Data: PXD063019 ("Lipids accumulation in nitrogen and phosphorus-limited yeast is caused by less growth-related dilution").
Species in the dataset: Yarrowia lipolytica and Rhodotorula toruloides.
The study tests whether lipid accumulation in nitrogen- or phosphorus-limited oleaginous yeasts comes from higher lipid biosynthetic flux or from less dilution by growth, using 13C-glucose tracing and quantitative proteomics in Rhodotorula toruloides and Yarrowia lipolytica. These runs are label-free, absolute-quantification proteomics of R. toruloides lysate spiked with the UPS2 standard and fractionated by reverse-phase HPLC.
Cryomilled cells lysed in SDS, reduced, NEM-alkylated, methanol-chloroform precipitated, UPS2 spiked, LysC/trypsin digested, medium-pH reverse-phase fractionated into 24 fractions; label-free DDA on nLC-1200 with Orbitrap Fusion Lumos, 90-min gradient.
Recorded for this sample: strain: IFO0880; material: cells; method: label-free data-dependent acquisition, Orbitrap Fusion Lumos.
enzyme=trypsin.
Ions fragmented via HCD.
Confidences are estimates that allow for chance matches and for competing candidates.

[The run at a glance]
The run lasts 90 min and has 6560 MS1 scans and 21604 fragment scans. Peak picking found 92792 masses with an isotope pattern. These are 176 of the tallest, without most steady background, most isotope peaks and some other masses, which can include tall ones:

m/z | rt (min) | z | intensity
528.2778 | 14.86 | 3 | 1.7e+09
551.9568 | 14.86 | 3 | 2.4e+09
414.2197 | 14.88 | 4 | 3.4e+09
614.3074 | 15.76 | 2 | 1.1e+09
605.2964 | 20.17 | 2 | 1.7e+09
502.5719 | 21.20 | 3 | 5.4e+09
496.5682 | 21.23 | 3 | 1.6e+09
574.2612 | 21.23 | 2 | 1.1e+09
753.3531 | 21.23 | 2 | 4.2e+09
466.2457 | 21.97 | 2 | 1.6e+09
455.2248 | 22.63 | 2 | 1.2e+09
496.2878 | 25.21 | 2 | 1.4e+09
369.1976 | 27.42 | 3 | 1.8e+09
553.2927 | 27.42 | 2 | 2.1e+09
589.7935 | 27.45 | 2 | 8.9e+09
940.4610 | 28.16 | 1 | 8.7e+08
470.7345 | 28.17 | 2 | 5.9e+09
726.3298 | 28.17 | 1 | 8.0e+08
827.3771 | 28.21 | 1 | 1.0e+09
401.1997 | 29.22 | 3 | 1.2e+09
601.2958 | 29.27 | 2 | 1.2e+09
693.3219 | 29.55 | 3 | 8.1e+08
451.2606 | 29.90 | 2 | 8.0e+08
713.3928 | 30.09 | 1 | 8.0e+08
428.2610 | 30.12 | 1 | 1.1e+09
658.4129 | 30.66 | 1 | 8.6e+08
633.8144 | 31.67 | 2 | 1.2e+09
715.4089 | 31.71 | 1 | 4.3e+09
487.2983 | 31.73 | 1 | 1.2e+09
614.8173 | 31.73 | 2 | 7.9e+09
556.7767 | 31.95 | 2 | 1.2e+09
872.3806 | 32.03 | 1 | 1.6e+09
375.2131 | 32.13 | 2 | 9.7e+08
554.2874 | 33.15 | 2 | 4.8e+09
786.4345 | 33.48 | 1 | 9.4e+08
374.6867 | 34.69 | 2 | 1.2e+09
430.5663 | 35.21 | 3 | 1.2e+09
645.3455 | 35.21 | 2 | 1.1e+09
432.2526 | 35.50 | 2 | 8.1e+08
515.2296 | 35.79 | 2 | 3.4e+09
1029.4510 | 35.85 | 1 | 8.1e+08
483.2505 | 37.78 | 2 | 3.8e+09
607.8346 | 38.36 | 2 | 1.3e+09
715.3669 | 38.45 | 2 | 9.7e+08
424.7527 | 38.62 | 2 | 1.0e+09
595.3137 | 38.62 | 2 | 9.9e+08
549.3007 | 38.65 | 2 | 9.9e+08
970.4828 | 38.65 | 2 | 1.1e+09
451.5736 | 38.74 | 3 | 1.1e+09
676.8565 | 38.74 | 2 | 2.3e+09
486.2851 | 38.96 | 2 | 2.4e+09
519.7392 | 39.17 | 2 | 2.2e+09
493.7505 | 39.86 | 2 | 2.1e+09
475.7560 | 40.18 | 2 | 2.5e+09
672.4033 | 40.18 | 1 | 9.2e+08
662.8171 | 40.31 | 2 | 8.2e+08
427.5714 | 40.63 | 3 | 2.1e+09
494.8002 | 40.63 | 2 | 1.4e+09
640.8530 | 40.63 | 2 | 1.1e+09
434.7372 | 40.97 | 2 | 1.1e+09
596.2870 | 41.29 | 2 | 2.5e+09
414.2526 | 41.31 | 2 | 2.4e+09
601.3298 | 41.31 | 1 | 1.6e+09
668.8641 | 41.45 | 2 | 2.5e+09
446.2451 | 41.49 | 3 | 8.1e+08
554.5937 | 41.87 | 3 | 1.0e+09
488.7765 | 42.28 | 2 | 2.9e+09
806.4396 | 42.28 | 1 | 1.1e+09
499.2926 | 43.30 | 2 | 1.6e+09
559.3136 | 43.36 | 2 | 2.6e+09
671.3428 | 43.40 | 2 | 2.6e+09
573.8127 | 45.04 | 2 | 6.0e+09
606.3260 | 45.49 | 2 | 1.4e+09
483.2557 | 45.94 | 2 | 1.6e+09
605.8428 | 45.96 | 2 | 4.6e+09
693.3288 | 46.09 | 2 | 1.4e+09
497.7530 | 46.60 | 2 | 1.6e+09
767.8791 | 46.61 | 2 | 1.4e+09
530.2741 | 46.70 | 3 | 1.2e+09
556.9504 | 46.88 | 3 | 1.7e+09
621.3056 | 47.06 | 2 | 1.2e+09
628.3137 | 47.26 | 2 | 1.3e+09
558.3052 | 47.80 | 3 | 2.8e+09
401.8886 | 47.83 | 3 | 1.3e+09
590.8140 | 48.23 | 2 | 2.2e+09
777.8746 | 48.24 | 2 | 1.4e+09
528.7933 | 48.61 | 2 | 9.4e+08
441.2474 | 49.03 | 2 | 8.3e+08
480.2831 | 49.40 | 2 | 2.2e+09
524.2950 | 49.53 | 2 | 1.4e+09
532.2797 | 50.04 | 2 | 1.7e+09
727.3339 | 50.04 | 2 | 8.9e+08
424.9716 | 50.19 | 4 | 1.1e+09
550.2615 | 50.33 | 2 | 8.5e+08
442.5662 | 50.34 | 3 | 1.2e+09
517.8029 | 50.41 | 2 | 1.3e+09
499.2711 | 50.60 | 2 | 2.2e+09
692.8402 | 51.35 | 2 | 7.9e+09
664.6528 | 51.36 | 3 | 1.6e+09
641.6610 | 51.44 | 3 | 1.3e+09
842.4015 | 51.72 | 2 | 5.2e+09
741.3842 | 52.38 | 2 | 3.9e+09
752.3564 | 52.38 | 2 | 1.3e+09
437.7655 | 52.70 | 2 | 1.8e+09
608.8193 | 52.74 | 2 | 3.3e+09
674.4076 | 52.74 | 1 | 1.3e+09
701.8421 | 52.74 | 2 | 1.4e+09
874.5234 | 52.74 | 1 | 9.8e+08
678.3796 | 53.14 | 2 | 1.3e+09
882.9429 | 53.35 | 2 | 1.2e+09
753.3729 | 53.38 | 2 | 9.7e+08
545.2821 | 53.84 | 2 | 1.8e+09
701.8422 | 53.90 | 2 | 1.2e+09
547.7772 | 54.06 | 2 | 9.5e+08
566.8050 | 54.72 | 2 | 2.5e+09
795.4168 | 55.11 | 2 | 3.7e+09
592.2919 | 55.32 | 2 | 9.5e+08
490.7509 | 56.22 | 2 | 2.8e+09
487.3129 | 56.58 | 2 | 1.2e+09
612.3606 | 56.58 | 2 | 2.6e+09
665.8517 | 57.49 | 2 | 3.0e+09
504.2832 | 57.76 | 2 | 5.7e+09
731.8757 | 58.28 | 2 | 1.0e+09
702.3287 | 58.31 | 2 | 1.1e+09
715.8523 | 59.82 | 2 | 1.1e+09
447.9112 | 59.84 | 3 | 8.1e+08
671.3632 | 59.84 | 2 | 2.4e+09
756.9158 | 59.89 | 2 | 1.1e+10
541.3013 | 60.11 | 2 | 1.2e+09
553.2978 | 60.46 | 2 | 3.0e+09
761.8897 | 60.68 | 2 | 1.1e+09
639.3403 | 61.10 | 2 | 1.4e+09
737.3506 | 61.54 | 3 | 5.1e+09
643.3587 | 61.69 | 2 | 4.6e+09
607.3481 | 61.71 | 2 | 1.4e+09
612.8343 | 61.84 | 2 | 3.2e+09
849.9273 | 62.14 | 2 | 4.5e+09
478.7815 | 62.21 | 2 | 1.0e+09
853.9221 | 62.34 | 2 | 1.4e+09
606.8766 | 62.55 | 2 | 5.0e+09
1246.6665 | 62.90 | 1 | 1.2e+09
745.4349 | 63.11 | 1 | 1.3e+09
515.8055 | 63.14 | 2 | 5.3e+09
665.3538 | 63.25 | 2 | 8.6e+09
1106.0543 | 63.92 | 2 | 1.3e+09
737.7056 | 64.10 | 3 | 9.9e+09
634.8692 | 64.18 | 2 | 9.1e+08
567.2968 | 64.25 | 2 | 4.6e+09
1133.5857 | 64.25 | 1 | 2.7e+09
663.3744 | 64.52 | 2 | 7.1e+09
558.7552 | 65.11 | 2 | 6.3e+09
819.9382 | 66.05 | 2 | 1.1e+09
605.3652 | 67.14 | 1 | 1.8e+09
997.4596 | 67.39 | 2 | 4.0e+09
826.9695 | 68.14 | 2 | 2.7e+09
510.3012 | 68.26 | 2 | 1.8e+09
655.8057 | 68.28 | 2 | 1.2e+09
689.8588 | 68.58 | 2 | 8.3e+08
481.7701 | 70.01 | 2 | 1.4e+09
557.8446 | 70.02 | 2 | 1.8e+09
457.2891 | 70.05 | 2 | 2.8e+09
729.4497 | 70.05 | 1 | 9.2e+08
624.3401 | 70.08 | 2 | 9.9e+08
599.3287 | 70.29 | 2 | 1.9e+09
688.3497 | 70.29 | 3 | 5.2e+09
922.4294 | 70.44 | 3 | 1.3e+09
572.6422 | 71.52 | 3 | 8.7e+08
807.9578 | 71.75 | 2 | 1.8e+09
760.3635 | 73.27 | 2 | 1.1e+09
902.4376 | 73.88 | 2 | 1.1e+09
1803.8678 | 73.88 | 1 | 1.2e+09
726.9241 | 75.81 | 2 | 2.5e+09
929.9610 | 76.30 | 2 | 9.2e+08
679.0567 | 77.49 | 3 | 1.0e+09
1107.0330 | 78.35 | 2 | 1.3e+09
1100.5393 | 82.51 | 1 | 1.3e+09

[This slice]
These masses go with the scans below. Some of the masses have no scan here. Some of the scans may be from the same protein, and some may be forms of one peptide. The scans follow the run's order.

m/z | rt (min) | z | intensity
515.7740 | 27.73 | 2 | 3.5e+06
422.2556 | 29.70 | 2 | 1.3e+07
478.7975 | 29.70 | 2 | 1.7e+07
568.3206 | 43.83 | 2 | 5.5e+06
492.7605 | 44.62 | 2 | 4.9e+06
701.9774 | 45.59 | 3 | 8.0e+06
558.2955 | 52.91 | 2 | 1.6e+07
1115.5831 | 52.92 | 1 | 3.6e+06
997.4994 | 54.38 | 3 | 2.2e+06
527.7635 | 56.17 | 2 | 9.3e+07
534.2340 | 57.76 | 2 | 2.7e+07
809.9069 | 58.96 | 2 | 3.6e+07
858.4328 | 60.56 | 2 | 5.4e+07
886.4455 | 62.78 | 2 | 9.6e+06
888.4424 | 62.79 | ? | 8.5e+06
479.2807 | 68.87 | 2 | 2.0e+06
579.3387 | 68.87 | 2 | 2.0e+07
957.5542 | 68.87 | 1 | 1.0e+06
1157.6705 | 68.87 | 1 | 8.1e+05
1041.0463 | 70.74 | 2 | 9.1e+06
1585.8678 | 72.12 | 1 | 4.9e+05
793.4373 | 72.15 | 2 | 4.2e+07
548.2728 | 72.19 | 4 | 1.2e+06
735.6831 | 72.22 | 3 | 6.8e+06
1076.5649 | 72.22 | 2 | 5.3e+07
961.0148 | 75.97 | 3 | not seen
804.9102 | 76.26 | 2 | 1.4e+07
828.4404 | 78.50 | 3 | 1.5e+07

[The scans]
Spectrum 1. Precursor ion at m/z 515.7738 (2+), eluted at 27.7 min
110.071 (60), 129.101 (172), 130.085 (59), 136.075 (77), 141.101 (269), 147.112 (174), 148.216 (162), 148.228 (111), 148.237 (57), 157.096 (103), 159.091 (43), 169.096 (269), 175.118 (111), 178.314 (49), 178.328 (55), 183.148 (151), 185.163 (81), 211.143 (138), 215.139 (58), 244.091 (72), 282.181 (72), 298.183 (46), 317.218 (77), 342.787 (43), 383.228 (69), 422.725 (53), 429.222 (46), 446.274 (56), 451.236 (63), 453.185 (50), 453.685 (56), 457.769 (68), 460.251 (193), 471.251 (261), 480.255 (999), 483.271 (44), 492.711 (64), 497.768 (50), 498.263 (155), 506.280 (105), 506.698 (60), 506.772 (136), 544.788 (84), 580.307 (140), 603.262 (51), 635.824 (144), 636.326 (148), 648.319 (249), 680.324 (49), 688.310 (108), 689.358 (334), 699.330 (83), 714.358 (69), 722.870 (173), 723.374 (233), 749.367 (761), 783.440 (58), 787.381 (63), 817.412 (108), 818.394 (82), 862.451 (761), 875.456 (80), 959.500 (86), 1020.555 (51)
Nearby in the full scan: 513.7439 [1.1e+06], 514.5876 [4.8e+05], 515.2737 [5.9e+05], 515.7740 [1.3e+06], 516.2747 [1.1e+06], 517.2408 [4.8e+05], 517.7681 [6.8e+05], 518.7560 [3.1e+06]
Candidate sequences:
* APLTSEDAVK (0.99)
Annotation: 147.112 -> y1 | 317.218 -> y3 | 648.319 -> y6 | 749.367 -> y7 | 862.451 -> y8 | 959.500 -> y9 | 480.255 -> y9++ | 169.096 -> b2 | 282.181 -> b3 | 383.228 -> b4 | 129.101 -> y1-H2O | 130.085 -> y1-NH3 | 422.725 -> y8-H2O++ | 471.251 -> y9-H2O++ | 141.101 -> a2 | 506.772 -> precursor-H2O++ | 183.148 -> int PL-CO | 211.143 -> int PL | 215.139 -> int LT

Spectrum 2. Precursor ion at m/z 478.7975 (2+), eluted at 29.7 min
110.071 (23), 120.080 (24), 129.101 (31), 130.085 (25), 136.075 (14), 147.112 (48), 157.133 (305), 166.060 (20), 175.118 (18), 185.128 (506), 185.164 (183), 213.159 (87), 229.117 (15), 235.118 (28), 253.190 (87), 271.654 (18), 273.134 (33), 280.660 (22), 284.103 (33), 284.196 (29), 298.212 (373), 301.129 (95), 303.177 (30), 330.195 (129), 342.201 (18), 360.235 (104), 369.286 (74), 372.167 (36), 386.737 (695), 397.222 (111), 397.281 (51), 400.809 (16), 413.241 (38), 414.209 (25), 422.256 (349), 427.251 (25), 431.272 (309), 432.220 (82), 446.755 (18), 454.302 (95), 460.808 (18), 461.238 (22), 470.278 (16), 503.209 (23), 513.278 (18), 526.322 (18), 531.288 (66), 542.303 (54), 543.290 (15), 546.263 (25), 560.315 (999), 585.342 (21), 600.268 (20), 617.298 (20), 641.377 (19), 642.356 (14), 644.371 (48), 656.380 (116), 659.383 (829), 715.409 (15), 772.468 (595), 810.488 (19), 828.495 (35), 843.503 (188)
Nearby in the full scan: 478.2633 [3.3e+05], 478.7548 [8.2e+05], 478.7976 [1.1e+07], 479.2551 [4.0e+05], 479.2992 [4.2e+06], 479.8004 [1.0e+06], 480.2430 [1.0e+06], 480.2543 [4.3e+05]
Candidate sequences:
* LALVEAGRK (0.98)
Annotation: 147.112 -> y1 | 360.235 -> y3 | 431.272 -> y4 | 560.315 -> y5 | 280.660 -> y5++ | 659.383 -> y6 | 330.195 -> y6++ | 772.468 -> y7 | 386.737 -> y7++ | 843.503 -> y8 | 422.256 -> y8++ | 185.128 -> b2 | 298.212 -> b3 | 397.281 -> b4 | 526.322 -> b5 | 810.488 -> b8 | 129.101 -> y1-H2O | 130.085 -> y1-NH3 | 542.303 -> y5-H2O | 543.290 -> y5-NH3 | 271.654 -> y5-H2O++ | 641.377 -> y6-H2O | 642.356 -> y6-NH3 | 157.133 -> a2 | 369.286 -> a4 | 185.164 -> int LV-CO | 213.159 -> int LV | 229.117 -> int VE | 284.196 -> int ALV | 342.201 -> int LVE | 413.241 -> int ALVE | 414.209 -> int EAGR
Likely interfering peptide: YHAMPPLK [z=2] - 301.129 -> b2 | 372.167 -> b3 | 454.302 -> y4 | 503.209 -> b4 | 585.342 -> y5 | 656.380 -> y6

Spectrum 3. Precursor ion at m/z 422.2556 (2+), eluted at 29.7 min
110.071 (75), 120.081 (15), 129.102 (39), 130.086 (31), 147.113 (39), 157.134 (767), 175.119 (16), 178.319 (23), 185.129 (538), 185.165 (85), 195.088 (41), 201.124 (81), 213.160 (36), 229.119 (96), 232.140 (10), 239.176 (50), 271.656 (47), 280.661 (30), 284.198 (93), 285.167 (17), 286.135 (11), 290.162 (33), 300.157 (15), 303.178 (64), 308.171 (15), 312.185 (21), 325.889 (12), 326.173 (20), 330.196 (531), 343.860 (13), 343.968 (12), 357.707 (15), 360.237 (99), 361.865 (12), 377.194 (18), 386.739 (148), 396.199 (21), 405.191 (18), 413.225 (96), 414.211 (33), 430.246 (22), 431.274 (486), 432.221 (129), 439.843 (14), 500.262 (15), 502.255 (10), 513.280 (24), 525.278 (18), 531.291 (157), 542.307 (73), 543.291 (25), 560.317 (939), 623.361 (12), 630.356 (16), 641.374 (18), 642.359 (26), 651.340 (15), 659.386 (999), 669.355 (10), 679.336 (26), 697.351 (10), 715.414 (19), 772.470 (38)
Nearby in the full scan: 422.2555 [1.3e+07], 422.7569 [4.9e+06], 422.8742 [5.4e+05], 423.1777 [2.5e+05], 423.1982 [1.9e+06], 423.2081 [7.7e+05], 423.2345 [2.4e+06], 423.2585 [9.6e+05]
Compared with scan 2, the neutral mass is about 113.08 Da lighter. Shared peaks include that scan's y3, y4, y5, y5++, y6, y6++, y7 and y7++. Moved by the same mass: scan 2's b3 to 185.129 (b2 here), b4 to 284.198 (b3 here).
Candidate sequences:
* ALVEAGRK (0.90)
Annotation: 147.113 -> y1 | 360.237 -> y3 | 431.274 -> y4 | 560.317 -> y5 | 280.661 -> y5++ | 659.386 -> y6 | 330.196 -> y6++ | 772.470 -> y7 | 386.739 -> y7++ | 185.129 -> b2 | 284.198 -> b3 | 129.102 -> y1-H2O | 130.086 -> y1-NH3 | 542.307 -> y5-H2O | 543.291 -> y5-NH3 | 271.656 -> y5-H2O++ | 641.374 -> y6-H2O | 642.359 -> y6-NH3 | 157.134 -> a2 | 185.165 -> int LV-CO | 201.124 -> int VE-CO | 213.160 -> int LV | 229.119 -> int VE | 285.167 -> int AGR | 300.157 -> int VEA | 414.211 -> int EAGR

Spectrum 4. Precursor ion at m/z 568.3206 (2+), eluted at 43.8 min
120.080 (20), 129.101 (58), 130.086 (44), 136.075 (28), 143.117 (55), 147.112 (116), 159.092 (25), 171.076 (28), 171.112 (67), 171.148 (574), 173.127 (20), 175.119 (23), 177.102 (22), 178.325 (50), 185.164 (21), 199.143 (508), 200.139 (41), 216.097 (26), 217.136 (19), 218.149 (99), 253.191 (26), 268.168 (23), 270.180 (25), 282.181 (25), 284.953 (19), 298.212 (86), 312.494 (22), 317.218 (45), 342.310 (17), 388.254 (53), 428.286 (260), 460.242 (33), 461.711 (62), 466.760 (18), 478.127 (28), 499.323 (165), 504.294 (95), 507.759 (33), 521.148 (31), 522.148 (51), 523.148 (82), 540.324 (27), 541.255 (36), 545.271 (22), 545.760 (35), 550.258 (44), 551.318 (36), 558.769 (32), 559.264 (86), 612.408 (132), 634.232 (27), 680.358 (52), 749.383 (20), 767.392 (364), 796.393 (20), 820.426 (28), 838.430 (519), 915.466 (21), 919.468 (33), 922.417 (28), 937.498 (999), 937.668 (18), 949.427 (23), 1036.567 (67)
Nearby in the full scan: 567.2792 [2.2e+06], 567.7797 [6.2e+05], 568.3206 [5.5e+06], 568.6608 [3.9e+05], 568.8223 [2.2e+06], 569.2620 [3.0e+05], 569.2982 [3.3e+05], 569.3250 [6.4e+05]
Candidate sequences:
* VVVASEYAGIK (0.99)
Annotation: 147.112 -> y1 | 317.218 -> y3 | 388.254 -> y4 | 551.318 -> y5 | 680.358 -> y6 | 767.392 -> y7 | 838.430 -> y8 | 937.498 -> y9 | 1036.567 -> y10 | 199.143 -> b2 | 298.212 -> b3 | 129.101 -> y1-H2O | 130.086 -> y1-NH3 | 749.383 -> y7-H2O | 820.426 -> y8-H2O | 460.242 -> y9-H2O++ | 171.148 -> a2 | 143.117 -> int VA-CO | 171.112 -> int VA | 270.180 -> int VVA | 136.075 -> imm Y

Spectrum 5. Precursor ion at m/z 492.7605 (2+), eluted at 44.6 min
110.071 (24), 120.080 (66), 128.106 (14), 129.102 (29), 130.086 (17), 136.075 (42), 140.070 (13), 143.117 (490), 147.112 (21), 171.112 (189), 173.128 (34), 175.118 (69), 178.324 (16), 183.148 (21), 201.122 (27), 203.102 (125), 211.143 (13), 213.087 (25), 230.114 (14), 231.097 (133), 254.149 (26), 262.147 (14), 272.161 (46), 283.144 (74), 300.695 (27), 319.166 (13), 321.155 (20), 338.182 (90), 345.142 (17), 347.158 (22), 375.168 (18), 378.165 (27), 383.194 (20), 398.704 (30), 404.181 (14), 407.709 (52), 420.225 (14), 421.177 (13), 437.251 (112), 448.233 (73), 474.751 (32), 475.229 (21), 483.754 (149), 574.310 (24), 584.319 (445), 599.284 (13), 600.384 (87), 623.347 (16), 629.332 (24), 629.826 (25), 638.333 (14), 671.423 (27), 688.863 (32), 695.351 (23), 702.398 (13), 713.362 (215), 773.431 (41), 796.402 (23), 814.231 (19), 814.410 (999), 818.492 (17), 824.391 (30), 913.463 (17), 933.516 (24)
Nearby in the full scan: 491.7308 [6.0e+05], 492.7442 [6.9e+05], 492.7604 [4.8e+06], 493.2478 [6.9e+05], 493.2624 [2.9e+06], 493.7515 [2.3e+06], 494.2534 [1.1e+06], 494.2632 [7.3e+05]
Candidate sequences:
* AVTEFVYR (0.99)
Annotation: 175.118 -> y1 | 338.182 -> y2 | 437.251 -> y3 | 584.319 -> y4 | 713.362 -> y5 | 814.410 -> y6 | 407.709 -> y6++ | 171.112 -> b2 | 272.161 -> b3 | 321.155 -> y2-NH3 | 420.225 -> y3-NH3 | 695.351 -> y5-H2O | 796.402 -> y6-H2O | 398.704 -> y6-H2O++ | 448.233 -> y7-H2O++ | 254.149 -> b3-H2O | 383.194 -> b4-H2O | 629.332 -> b6-H2O | 143.117 -> a2 | 483.754 -> precursor-H2O++ | 173.128 -> int VT-CO | 201.122 -> int VT | 203.102 -> int TE-CO | 213.087 -> int TE-H2O | 231.097 -> int TE | 378.165 -> int TEF | 120.080 -> imm F | 136.075 -> imm Y

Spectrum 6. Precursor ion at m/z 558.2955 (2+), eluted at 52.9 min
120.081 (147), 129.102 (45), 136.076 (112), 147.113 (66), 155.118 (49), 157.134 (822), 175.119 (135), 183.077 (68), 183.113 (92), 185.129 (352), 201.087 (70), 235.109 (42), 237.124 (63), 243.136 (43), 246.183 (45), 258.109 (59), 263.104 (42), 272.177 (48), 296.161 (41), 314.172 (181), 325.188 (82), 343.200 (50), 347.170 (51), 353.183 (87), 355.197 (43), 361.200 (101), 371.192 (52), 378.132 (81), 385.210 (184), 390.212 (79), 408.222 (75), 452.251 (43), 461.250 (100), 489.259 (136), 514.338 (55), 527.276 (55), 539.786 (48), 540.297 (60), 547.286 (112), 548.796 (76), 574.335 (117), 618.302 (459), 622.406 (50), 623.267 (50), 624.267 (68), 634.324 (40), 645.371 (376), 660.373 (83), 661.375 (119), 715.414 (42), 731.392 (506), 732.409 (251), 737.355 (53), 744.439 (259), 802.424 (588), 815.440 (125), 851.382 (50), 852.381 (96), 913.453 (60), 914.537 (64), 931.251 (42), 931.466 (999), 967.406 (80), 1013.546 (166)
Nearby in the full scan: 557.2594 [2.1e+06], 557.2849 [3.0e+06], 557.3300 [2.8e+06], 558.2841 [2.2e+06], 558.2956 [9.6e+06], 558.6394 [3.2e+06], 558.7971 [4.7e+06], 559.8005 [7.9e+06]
Candidate sequences:
* AIEAIEQWR (0.99)
Annotation: 175.119 -> y1 | 361.200 -> y2 | 489.259 -> y3 | 618.302 -> y4 | 731.392 -> y5 | 802.424 -> y6 | 931.466 -> y7 | 185.129 -> b2 | 314.172 -> b3 | 385.210 -> b4 | 913.453 -> y7-H2O | 296.161 -> b3-H2O | 157.134 -> a2 | 183.077 -> int EA-H2O | 201.087 -> int EA | 243.136 -> int IE | 258.109 -> int EQ | 353.183 -> int IEQ-H2O | 371.192 -> int IEQ

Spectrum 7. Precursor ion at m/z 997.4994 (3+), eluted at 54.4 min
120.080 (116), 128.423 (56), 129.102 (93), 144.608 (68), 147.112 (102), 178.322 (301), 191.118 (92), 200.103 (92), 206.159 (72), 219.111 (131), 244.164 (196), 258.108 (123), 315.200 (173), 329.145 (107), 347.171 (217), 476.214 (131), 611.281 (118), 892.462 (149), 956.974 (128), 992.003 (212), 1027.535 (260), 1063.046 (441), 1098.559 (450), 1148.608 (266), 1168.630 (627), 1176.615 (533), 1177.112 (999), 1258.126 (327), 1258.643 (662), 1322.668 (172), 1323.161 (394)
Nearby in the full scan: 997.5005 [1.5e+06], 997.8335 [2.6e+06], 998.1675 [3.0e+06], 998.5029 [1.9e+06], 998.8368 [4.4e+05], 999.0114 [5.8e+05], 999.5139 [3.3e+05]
Candidate sequences:
* FAQEYGVAAAAEASNDVKPTATGGAAQVAPK (0.90)
Annotation: 147.112 -> y1 | 244.164 -> y2 | 315.200 -> y3 | 1168.630 -> y13 | 992.003 -> y21++ | 1027.535 -> y22++ | 1063.046 -> y23++ | 1098.559 -> y24++ | 1176.615 -> y26++ | 1258.126 -> y27++ | 1322.668 -> y28++ | 219.111 -> b2 | 347.171 -> b3 | 476.214 -> b4 | 129.102 -> y1-H2O | 191.118 -> a2 | 200.103 -> int AQ | 258.108 -> int QE | 329.145 -> int AQE | 120.080 -> imm F | 1177.112 -> y26++ isotope | 1323.161 -> y28++ isotope

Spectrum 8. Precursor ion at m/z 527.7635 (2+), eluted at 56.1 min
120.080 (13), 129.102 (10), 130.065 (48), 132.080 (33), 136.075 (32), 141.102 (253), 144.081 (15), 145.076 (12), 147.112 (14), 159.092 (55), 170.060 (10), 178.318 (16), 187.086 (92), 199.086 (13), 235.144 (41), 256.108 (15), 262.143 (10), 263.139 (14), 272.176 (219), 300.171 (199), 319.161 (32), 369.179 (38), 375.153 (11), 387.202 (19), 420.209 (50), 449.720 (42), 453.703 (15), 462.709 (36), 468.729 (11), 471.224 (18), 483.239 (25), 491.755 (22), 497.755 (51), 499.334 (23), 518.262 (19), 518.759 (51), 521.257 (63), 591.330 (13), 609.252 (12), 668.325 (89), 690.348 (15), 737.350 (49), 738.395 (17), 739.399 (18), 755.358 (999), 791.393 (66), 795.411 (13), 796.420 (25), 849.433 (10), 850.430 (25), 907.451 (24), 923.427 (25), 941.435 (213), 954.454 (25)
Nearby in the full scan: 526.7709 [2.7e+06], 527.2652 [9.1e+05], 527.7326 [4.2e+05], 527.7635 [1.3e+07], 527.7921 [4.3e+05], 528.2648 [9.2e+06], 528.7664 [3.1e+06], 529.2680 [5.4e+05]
Candidate sequences:
* LWSFTTGDK (0.99)
Annotation: 147.112 -> y1 | 262.143 -> y2 | 319.161 -> y3 | 420.209 -> y4 | 521.257 -> y5 | 668.325 -> y6 | 755.358 -> y7 | 941.435 -> y8 | 471.224 -> y8++ | 300.171 -> b2 | 387.202 -> b3 | 129.102 -> y1-H2O | 737.350 -> y7-H2O | 369.179 -> y7-H2O++ | 923.427 -> y8-H2O | 462.709 -> y8-NH3++ | 272.176 -> a2 | 518.759 -> precursor-H2O++ | 375.153 -> int TTGD | 120.080 -> imm F | 159.092 -> imm W

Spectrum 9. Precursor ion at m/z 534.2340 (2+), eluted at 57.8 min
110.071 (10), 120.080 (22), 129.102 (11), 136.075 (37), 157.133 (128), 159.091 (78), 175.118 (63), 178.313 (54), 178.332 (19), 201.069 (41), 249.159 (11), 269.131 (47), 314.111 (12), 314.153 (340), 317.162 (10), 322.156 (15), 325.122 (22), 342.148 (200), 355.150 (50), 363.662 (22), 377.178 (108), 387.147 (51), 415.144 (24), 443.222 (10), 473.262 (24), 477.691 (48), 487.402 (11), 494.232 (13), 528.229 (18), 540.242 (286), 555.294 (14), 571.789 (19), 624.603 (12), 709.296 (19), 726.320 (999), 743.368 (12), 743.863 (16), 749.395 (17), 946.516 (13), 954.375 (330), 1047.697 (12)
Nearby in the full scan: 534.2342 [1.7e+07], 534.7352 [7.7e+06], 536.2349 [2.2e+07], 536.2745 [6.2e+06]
Candidate sequences:
* LC[Nethylmaleimide]WYSDR (0.99)
Annotation: 175.118 -> y1 | 377.178 -> y3 | 540.242 -> y4 | 726.320 -> y5 | 363.662 -> y5++ | 954.375 -> y6 | 477.691 -> y6++ | 342.148 -> b2 | 528.229 -> b3 | 709.296 -> y5-NH3 | 355.150 -> y5-NH3++ | 314.153 -> a2 | 387.147 -> int C[Nethylmaleimide]W-CO | 415.144 -> int C[Nethylmaleimide]W | 136.075 -> imm Y | 159.091 -> imm W

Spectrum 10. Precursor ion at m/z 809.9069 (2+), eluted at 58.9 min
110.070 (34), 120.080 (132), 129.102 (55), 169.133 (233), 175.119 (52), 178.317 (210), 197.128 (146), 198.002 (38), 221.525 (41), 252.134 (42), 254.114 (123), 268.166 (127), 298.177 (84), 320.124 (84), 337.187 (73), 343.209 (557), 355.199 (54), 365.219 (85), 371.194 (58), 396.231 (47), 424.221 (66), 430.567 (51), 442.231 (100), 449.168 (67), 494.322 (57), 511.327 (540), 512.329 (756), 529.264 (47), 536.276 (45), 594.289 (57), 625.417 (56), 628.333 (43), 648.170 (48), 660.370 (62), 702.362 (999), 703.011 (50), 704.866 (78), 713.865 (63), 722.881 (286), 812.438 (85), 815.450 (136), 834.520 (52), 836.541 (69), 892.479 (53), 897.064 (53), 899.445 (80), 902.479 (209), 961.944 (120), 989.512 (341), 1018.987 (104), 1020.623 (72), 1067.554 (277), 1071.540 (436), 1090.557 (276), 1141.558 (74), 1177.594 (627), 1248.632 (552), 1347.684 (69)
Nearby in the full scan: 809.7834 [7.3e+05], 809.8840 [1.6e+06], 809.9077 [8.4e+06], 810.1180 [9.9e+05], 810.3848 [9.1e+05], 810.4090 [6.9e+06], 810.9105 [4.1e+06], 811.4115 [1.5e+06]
Candidate sequences:
* SSPVASTSSIPFDPAR (0.99)
Annotation: 175.119 -> y1 | 343.209 -> y3 | 702.362 -> y6 | 815.450 -> y7 | 902.479 -> y8 | 989.512 -> y9 | 1090.557 -> y10 | 1177.594 -> y11 | 1248.632 -> y12 | 1347.684 -> y13 | 722.881 -> y14++ | 371.194 -> b4 | 442.231 -> b5 | 529.264 -> b6 | 713.865 -> y14-H2O++ | 254.114 -> b3-H2O | 424.221 -> b5-H2O | 899.445 -> b10-H2O | 169.133 -> int PV-CO | 197.128 -> int PV | 268.166 -> int PVA | 298.177 -> int SIP | 355.199 -> int SPVA | 120.080 -> imm F

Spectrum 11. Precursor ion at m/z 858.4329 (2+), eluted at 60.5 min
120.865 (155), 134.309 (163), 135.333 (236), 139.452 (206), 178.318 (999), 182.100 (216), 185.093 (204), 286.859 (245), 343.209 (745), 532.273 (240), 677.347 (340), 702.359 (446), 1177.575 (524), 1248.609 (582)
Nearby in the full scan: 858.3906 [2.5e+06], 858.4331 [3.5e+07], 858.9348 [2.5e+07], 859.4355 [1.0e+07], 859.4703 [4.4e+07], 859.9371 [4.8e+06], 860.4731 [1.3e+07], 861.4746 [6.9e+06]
Candidate sequences:
* PSSPVASTSSIPFDPAR (0.90)
Annotation: 343.209 -> y3 | 702.359 -> y6 | 185.093 -> b2

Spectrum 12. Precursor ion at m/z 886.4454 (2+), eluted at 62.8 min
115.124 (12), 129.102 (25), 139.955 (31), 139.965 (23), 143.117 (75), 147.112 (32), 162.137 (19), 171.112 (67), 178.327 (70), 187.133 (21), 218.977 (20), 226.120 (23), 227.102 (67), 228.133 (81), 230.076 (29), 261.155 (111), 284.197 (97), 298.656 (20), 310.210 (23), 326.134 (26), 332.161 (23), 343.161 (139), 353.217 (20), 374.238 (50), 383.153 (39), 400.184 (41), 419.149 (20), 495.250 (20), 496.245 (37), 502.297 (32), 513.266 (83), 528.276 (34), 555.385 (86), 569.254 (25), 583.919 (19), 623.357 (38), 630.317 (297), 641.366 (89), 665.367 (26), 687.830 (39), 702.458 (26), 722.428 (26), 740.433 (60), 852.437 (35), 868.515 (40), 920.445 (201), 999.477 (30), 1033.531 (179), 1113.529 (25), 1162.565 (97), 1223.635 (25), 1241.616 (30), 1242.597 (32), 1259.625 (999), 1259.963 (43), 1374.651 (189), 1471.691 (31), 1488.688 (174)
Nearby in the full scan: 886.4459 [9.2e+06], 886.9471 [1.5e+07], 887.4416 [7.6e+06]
Candidate sequences:
* GLINDPEIN[Ammonia-loss]GTYQINK (0.70)
Annotation: 147.112 -> y1 | 261.155 -> y2 | 374.238 -> y3 | 502.297 -> y4 | 665.367 -> y5 | 920.445 -> y8 | 1033.531 -> y9 | 1162.565 -> y10 | 1259.625 -> y11 | 630.317 -> y11++ | 1374.651 -> y12 | 687.830 -> y12++ | 1488.688 -> y13 | 171.112 -> b2 | 284.197 -> b3 | 513.266 -> b5 | 852.437 -> b8 | 129.102 -> y1-H2O | 1241.616 -> y11-H2O | 1242.597 -> y11-NH3 | 495.250 -> b5-H2O | 496.245 -> b5-NH3 | 143.117 -> a2 | 227.102 -> int PE | 228.133 -> int IN | 230.076 -> int ND | 343.161 -> int IND

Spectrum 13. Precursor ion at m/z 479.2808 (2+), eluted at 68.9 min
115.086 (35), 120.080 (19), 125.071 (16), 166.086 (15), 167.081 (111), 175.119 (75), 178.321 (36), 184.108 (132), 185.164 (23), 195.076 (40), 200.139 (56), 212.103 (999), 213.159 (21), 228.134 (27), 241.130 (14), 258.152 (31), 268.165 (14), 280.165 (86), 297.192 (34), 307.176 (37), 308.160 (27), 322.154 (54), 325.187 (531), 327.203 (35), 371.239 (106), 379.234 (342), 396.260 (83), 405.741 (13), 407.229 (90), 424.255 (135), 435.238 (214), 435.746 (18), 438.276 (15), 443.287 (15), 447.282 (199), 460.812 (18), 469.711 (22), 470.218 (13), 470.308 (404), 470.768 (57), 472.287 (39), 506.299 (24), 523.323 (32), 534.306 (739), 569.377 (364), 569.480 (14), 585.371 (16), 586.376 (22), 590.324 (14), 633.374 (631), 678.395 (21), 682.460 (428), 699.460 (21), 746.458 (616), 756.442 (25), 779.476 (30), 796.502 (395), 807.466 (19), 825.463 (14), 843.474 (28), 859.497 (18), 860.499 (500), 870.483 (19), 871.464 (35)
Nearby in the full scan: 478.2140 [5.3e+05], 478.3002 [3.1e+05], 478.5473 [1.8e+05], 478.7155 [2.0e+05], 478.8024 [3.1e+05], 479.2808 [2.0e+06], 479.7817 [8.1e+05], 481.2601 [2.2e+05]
Candidate sequences:
* PNLVVLM[Oxidation]R (0.99)
Annotation: 175.119 -> y1 | 322.154 -> y2 | 435.238 -> y3 | 534.306 -> y4 | 633.374 -> y5 | 746.458 -> y6 | 860.499 -> y7 | 212.103 -> b2 | 325.187 -> b3 | 424.255 -> b4 | 523.323 -> b5 | 371.239 -> y3-CH4SO | 470.308 -> y4-CH4SO | 569.377 -> y5-CH4SO | 682.460 -> y6-CH4SO | 796.502 -> y7-CH4SO | 843.474 -> y7-NH3 | 195.076 -> b2-NH3 | 307.176 -> b3-H2O | 308.160 -> b3-NH3 | 407.229 -> b4-NH3 | 506.299 -> b5-NH3 | 184.108 -> a2 | 297.192 -> a3 | 396.260 -> a4 | 447.282 -> precursor-CH4SO++ | 470.768 -> precursor-NH3++ | 185.164 -> int LV-CO | 200.139 -> int NL-CO | 213.159 -> int LV | 228.134 -> int NL | 327.203 -> int NLV

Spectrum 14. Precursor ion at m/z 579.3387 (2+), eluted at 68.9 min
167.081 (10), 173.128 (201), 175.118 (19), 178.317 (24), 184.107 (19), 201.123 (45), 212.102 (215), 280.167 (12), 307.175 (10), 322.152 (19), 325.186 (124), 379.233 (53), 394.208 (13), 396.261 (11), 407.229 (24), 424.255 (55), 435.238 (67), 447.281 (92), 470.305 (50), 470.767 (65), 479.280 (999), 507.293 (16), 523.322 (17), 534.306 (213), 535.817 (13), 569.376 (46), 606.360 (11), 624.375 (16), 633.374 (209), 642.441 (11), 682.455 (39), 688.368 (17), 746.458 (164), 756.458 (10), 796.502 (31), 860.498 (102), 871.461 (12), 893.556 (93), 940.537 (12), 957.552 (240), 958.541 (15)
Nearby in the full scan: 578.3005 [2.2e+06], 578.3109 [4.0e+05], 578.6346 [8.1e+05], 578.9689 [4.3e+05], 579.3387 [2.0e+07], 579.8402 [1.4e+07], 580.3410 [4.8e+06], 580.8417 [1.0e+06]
Compared with scan 13, this peptide measures about 200.12 Da heavier. The two peak together, so the shorter may have broken off the longer in the ion source. Shared peaks include scan 13's y1, y2, y3, y4, y5, y6 and y7. Shifted by that mass: that scan's b4 to 624.375 (b6 here).
Candidate sequences:
* SLPNLVVLM[Oxidation]R (0.99)
Annotation: 175.118 -> y1 | 322.152 -> y2 | 435.238 -> y3 | 534.306 -> y4 | 633.374 -> y5 | 746.458 -> y6 | 860.498 -> y7 | 957.552 -> y8 | 479.280 -> y8++ | 535.817 -> y9++ | 201.123 -> b2 | 624.375 -> b6 | 470.305 -> y4-CH4SO | 569.376 -> y5-CH4SO | 682.455 -> y6-CH4SO | 796.502 -> y7-CH4SO | 893.556 -> y8-CH4SO | 447.281 -> y8-CH4SO++ | 470.767 -> y8-NH3++ | 280.167 -> b3-H2O | 394.208 -> b4-H2O | 507.293 -> b5-H2O | 606.360 -> b6-H2O | 173.128 -> a2 | 184.107 -> int PN-CO | 212.102 -> int PN | 325.186 -> int LPN | 424.255 -> int PNLV | 523.322 -> int PNLVV

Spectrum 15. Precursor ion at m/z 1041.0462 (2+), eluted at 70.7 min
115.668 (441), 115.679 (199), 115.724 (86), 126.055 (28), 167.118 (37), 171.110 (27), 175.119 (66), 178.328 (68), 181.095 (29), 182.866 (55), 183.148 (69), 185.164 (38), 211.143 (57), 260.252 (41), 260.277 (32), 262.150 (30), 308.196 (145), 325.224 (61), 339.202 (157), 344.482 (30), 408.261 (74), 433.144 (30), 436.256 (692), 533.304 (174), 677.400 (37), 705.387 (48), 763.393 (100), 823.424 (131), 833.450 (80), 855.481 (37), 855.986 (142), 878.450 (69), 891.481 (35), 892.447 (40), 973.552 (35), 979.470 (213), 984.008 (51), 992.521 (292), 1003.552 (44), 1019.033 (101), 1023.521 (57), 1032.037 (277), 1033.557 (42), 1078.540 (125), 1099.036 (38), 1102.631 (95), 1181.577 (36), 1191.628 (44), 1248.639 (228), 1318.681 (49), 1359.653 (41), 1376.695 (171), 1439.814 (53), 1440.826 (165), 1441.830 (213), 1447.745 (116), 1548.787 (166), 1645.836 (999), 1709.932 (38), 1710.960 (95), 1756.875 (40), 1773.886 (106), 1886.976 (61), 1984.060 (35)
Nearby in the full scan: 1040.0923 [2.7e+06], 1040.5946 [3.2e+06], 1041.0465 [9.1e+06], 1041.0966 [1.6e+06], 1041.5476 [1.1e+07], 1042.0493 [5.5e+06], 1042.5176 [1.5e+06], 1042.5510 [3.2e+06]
Candidate sequences:
* PPLQPTAQGLVSETEGTLSR (0.99)
Annotation: 175.119 -> y1 | 262.150 -> y2 | 763.393 -> y7 | 892.447 -> y8 | 979.470 -> y9 | 1078.540 -> y10 | 1191.628 -> y11 | 1248.639 -> y12 | 1376.695 -> y13 | 1447.745 -> y14 | 1645.836 -> y16 | 823.424 -> y16++ | 1773.886 -> y17 | 1886.976 -> y18 | 1984.060 -> y19 | 992.521 -> y19++ | 308.196 -> b3 | 436.256 -> b4 | 533.304 -> b5 | 705.387 -> b7 | 833.450 -> b8 | 1003.552 -> b10 | 1102.631 -> b11 | 1318.681 -> b13 | 1548.787 -> b15 | 1359.653 -> y13-NH3 | 1756.875 -> y17-NH3 | 878.450 -> y17-H2O++ | 984.008 -> y19-NH3++ | 167.118 -> a2 | 408.261 -> a4 | 677.400 -> a7 | 1032.037 -> precursor-H2O++ | 183.148 -> int PL-CO | 211.143 -> int PL | 339.202 -> int PLQ

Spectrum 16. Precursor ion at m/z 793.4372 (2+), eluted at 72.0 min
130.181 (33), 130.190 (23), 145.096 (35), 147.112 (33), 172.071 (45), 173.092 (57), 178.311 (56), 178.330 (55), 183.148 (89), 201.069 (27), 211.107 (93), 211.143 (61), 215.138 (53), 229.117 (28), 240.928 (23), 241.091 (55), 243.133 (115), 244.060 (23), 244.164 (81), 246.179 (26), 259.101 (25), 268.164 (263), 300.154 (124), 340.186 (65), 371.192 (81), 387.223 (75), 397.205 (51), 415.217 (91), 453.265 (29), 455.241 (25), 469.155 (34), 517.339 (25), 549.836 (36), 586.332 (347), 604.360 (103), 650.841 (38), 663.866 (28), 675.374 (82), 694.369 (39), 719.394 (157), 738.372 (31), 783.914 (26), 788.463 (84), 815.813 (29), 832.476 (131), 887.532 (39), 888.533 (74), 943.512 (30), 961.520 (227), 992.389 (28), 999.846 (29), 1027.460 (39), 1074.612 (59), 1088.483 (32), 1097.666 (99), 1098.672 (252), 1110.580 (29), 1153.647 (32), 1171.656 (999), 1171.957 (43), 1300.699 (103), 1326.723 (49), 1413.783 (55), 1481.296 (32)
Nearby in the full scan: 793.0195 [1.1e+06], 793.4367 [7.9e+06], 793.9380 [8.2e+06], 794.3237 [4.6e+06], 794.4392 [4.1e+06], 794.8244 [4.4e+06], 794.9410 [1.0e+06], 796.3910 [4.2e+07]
Candidate sequences:
* ATLEPIEIDSTGLVK (0.99)
Annotation: 147.112 -> y1 | 246.179 -> y2 | 517.339 -> y5 | 604.360 -> y6 | 719.394 -> y7 | 832.476 -> y8 | 961.520 -> y9 | 1074.612 -> y10 | 1171.656 -> y11 | 586.332 -> y11++ | 1300.699 -> y12 | 1413.783 -> y13 | 173.092 -> b2 | 415.217 -> b4 | 943.512 -> y9-H2O | 1153.647 -> y11-H2O | 268.164 -> b3-H2O | 397.205 -> b4-H2O | 145.096 -> a2 | 387.223 -> a4 | 183.148 -> int PI-CO | 211.143 -> int PI | 215.138 -> int TL | 229.117 -> int ID | 243.133 -> int LE | 340.186 -> int LEP

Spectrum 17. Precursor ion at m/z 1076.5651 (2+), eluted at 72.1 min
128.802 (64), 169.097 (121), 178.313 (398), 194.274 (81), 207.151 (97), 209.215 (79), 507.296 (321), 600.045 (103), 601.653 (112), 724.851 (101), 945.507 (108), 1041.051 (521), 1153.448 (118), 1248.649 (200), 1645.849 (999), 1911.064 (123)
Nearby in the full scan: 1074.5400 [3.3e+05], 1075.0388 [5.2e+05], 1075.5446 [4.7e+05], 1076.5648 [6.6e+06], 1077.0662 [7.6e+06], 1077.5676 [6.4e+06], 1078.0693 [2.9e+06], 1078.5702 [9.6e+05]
Relative to scan 15, this peptide measures about 71.04 Da heavier. Shared peaks include scan 15's y12 and y16. Shifted by that mass: scan 15's b4 to 507.296 (b5 here).
Candidate sequences:
* APPLQPTAQGLVSETEGTLSR (0.60)
Annotation: 1248.649 -> y12 | 1645.849 -> y16 | 1041.051 -> y20++ | 169.097 -> b2 | 507.296 -> b5

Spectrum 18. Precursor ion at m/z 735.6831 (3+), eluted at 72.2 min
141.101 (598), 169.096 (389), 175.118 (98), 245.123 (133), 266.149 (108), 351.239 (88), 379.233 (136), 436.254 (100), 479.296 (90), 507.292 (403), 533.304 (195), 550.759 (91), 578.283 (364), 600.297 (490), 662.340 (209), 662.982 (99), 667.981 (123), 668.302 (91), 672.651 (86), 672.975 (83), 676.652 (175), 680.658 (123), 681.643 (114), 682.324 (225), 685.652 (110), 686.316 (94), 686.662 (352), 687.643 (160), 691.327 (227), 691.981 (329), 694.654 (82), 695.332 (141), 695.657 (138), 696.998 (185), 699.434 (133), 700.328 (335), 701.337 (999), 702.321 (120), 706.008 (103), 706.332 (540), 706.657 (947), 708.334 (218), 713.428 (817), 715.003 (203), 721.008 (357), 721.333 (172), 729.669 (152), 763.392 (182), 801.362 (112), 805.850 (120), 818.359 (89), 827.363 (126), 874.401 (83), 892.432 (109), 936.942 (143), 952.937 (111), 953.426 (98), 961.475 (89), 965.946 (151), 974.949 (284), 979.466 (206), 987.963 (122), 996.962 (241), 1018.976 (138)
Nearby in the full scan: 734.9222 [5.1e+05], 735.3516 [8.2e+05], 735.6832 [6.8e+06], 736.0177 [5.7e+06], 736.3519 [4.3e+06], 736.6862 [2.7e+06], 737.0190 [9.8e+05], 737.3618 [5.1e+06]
Candidate sequences: not identified

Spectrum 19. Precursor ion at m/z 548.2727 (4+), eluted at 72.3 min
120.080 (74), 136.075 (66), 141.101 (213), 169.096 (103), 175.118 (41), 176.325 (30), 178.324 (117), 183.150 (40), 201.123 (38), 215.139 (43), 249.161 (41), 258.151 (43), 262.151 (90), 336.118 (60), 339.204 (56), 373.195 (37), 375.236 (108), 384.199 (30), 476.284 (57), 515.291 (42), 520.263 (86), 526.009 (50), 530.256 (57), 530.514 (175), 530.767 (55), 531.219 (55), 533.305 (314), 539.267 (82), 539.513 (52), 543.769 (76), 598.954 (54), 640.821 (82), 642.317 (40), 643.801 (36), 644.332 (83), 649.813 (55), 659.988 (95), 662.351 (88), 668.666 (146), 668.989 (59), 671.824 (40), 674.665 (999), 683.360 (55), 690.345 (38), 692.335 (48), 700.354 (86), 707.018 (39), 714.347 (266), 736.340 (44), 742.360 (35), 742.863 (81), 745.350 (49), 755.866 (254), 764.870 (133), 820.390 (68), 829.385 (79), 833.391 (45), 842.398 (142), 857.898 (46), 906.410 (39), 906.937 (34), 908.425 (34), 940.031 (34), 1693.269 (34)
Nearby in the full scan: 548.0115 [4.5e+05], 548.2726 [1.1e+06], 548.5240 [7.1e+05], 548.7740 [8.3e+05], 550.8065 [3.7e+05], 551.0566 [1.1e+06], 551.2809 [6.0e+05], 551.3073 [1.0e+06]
Candidate sequences:
* APPLQPTAQGLVSETEGTLSR + a calcium ion in place of two protons (+37.947 Da) (site open) (0.90)
Annotation: 175.118 -> y1 | 262.151 -> y2 | 375.236 -> y3 | 476.284 -> y4 | 533.305 -> y5 | 662.351 -> y6 | 643.801 -> y12++ | 842.398 -> y16++ | 530.514 -> y20++++ | 169.096 -> b2 | 515.291 -> y5-H2O | 258.151 -> y5-H2O++ | 644.332 -> y6-H2O | 373.195 -> y7-H2O++ | 833.391 -> y16-H2O++ | 141.101 -> a2 | 543.769 -> precursor-H2O++++ | 339.204 -> int PLQ | 530.767 -> y20++++ isotope

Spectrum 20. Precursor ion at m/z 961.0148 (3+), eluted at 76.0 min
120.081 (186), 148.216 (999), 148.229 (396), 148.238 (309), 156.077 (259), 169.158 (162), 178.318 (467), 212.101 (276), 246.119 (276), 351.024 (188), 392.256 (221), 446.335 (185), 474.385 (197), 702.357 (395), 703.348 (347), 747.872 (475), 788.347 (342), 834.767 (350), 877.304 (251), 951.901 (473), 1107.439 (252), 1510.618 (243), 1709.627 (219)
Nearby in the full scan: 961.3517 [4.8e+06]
Candidate sequences: not identified

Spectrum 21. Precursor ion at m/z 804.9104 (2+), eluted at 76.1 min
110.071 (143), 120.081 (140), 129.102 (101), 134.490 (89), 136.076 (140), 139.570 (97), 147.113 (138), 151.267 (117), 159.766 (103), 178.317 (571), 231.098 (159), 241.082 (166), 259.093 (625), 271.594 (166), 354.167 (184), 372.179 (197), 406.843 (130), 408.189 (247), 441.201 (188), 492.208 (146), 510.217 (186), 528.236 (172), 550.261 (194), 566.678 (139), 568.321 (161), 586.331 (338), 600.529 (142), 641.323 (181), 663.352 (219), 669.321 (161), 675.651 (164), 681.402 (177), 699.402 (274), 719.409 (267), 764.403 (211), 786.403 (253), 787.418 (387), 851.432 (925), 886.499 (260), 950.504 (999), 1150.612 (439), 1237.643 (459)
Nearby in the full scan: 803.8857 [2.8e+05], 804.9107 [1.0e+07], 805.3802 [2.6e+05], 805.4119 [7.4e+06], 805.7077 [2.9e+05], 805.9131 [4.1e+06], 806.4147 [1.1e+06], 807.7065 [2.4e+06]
Candidate sequences:
* EELSSIVSTLAAGGM[Oxidation]K (0.99)
Annotation: 147.113 -> y1 | 408.189 -> y4 | 550.261 -> y6 | 663.352 -> y7 | 764.403 -> y8 | 851.432 -> y9 | 950.504 -> y10 | 1150.612 -> y12 | 1237.643 -> y13 | 259.093 -> b2 | 372.179 -> b3 | 129.102 -> y1-H2O | 886.499 -> y10-CH4SO | 241.082 -> b2-H2O | 354.167 -> b3-H2O | 441.201 -> b4-H2O | 528.236 -> b5-H2O | 641.323 -> b6-H2O | 231.098 -> a2

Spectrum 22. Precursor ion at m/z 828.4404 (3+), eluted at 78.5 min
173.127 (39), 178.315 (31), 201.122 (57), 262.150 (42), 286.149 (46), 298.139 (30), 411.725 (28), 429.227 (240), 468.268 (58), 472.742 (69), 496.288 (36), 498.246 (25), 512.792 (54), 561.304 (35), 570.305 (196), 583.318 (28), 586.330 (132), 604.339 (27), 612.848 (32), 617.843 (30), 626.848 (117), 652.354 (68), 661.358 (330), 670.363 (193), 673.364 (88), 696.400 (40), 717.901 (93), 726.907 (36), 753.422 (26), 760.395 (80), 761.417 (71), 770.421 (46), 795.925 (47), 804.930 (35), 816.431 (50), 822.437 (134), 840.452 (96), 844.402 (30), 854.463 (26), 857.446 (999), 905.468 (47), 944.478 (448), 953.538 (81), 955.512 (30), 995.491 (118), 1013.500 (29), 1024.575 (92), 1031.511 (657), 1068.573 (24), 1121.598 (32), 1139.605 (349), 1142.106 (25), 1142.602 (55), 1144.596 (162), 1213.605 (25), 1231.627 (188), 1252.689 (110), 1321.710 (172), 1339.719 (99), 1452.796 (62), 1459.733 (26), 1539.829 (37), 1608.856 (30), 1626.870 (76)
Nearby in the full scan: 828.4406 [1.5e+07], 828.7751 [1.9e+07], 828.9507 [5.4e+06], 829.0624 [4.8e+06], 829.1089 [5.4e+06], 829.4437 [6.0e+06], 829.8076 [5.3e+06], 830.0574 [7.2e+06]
Candidate sequences:
* ERPISLGSLADLSLSSPSSPNLSR (0.99)
Annotation: 262.150 -> y2 | 586.330 -> y5 | 673.364 -> y6 | 760.395 -> y7 | 857.446 -> y8 | 429.227 -> y8++ | 944.478 -> y9 | 472.742 -> y9++ | 1031.511 -> y10 | 1144.596 -> y11 | 1231.627 -> y12 | 1459.733 -> y14 | 822.437 -> y16++ | 286.149 -> b2 | 496.288 -> b4 | 583.318 -> b5 | 696.400 -> b6 | 753.422 -> b7 | 840.452 -> b8 | 953.538 -> b9 | 1024.575 -> b10 | 512.792 -> b10++ | 1139.605 -> b11 | 570.305 -> b11++ | 1252.689 -> b12 | 626.848 -> b12++ | 1339.719 -> b13 | 670.363 -> b13++ | 1452.796 -> b14 | 726.907 -> b14++ | 1539.829 -> b15 | 770.421 -> b15++ | 1626.870 -> b16 | 1013.500 -> y10-H2O | 1213.605 -> y12-H2O | 411.725 -> b8-H2O++ | 468.268 -> b9-H2O++ | 1121.598 -> b11-H2O | 561.304 -> b11-H2O++ | 617.843 -> b12-H2O++ | 1321.710 -> b13-H2O | 661.358 -> b13-H2O++ | 717.901 -> b14-H2O++ | 761.417 -> b15-H2O++ | 1608.856 -> b16-H2O | 804.930 -> b16-H2O++ | 173.127 -> int IS-CO | 201.122 -> int IS

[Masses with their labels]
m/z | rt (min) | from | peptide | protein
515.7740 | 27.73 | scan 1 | APLTSEDAVK | ABC transporter (A0A2T0AHY5)
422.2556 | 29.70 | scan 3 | ALVEAGRK | RNA binding protein (A0A2T0AGK1)
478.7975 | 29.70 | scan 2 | LALVEAGRK | RNA binding protein (A0A2T0AGK1)
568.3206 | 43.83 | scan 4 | VVVASEYAGIK | DNA ligase (A0A0K3C6X6)
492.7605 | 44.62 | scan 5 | AVTEFVYR | Threonine dehydratase (A0A0K3C5L0)
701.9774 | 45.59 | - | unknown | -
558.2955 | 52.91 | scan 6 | AIEAIEQWR | FAD dependent oxidoreductase (A0A2S9ZYL6)
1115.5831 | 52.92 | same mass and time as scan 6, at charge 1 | AIEAIEQWR | FAD dependent oxidoreductase (A0A2S9ZYL6)
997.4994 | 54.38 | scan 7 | FAQEYGVAAAAEASNDVKPTATGGAAQVAPK | ABC transporter (A0A2T0AHY5)
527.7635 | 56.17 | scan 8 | LWSFTTGDK | FAD dependent oxidoreductase (A0A2S9ZYL6)
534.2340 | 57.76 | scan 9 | LC[Nethylmaleimide]WYSDR | FAD dependent oxidoreductase (A0A2S9ZYL6)
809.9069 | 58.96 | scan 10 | SSPVASTSSIPFDPAR | Putative Phosphoadenylyl-sulfate reductase Thioredoxin (A0A0K3CRW2)
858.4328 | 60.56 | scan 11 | PSSPVASTSSIPFDPAR | Putative Phosphoadenylyl-sulfate reductase Thioredoxin (A0A0K3CRW2)
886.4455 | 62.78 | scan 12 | GLINDPEIN[Ammonia-loss]GTYQINK (uncertain) | Phospho-2-dehydro-3-deoxyheptonate aldolase (A0A061BNH9), if the peptide is right
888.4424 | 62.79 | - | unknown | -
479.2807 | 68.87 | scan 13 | PNLVVLM[Oxidation]R | Phospho-2-dehydro-3-deoxyheptonate aldolase (A0A061BNH9)
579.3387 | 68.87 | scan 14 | SLPNLVVLM[Oxidation]R | Phospho-2-dehydro-3-deoxyheptonate aldolase (A0A061BNH9)
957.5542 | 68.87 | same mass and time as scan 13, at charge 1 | PNLVVLM[Oxidation]R | Phospho-2-dehydro-3-deoxyheptonate aldolase (A0A061BNH9)
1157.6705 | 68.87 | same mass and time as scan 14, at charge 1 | SLPNLVVLM[Oxidation]R | Phospho-2-dehydro-3-deoxyheptonate aldolase (A0A061BNH9)
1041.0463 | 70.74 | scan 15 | PPLQPTAQGLVSETEGTLSR | Threonine dehydratase (A0A0K3C5L0)
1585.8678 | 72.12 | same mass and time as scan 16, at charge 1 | ATLEPIEIDSTGLVK | Putative Phosphoadenylyl-sulfate reductase Thioredoxin (A0A0K3CRW2)
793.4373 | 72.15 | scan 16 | ATLEPIEIDSTGLVK | Putative Phosphoadenylyl-sulfate reductase Thioredoxin (A0A0K3CRW2)
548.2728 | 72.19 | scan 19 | APPLQPTAQGLVSETEGTLSR, carrying a calcium ion in place of two protons (+37.947 Da) at an undetermined site | Threonine dehydratase (A0A0K3C5L0)
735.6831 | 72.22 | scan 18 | unknown | -
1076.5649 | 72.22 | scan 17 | APPLQPTAQGLVSETEGTLSR (uncertain) | Threonine dehydratase (A0A0K3C5L0), if the peptide is right
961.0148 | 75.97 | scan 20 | unknown | -
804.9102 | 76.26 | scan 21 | EELSSIVSTLAAGGM[Oxidation]K | Threonine dehydratase (A0A0K3C5L0)
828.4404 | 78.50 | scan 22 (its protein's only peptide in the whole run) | ERPISLGSLADLSLSSPSSPNLSR | High-temperature-induced dauer-formation protein-domain containing protein (A0A0K3CA81) (rests on one peptide)

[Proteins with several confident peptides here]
- Scans 1 and 7: 2 peptides of ABC transporter (AAT19DRAFT_8693, A0A2T0AHY5). These scans cover residues 22-31 and 792-822 of its 1441 residues.
- Scans 2 and 3: 2 peptides of RNA binding protein (AAT19DRAFT_12557, A0A2T0AGK1). These scans cover residues 536-544 of its 1041 residues.
- Scans 5, 15, 19 and 21: 4 peptides of Threonine dehydratase (FGENESH: predicted gene_2.4, A0A0K3C5L0). These scans cover residues 2-22, 440-447 and 495-510 of its 628 residues. Scan 17 may belong here too.
- Scans 6, 8 and 9: 3 peptides of FAD dependent oxidoreductase (AAT19DRAFT_10991, A0A2S9ZYL6). These scans cover residues 65-73, 330-336 and 409-417 of its 454 residues.
- Scans 10, 11 and 16: 3 peptides of Putative Phosphoadenylyl-sulfate reductase Thioredoxin (FGENESH: predicted gene_17.186, A0A0K3CRW2). These scans cover residues 2-18 and 168-182 of its 308 residues.
- Scans 13 and 14: 2 peptides of Phospho-2-dehydro-3-deoxyheptonate aldolase (RHTO0S_19e00166g, A0A061BNH9). These scans cover residues 95-104 of its 371 residues. Scan 12 may belong here too.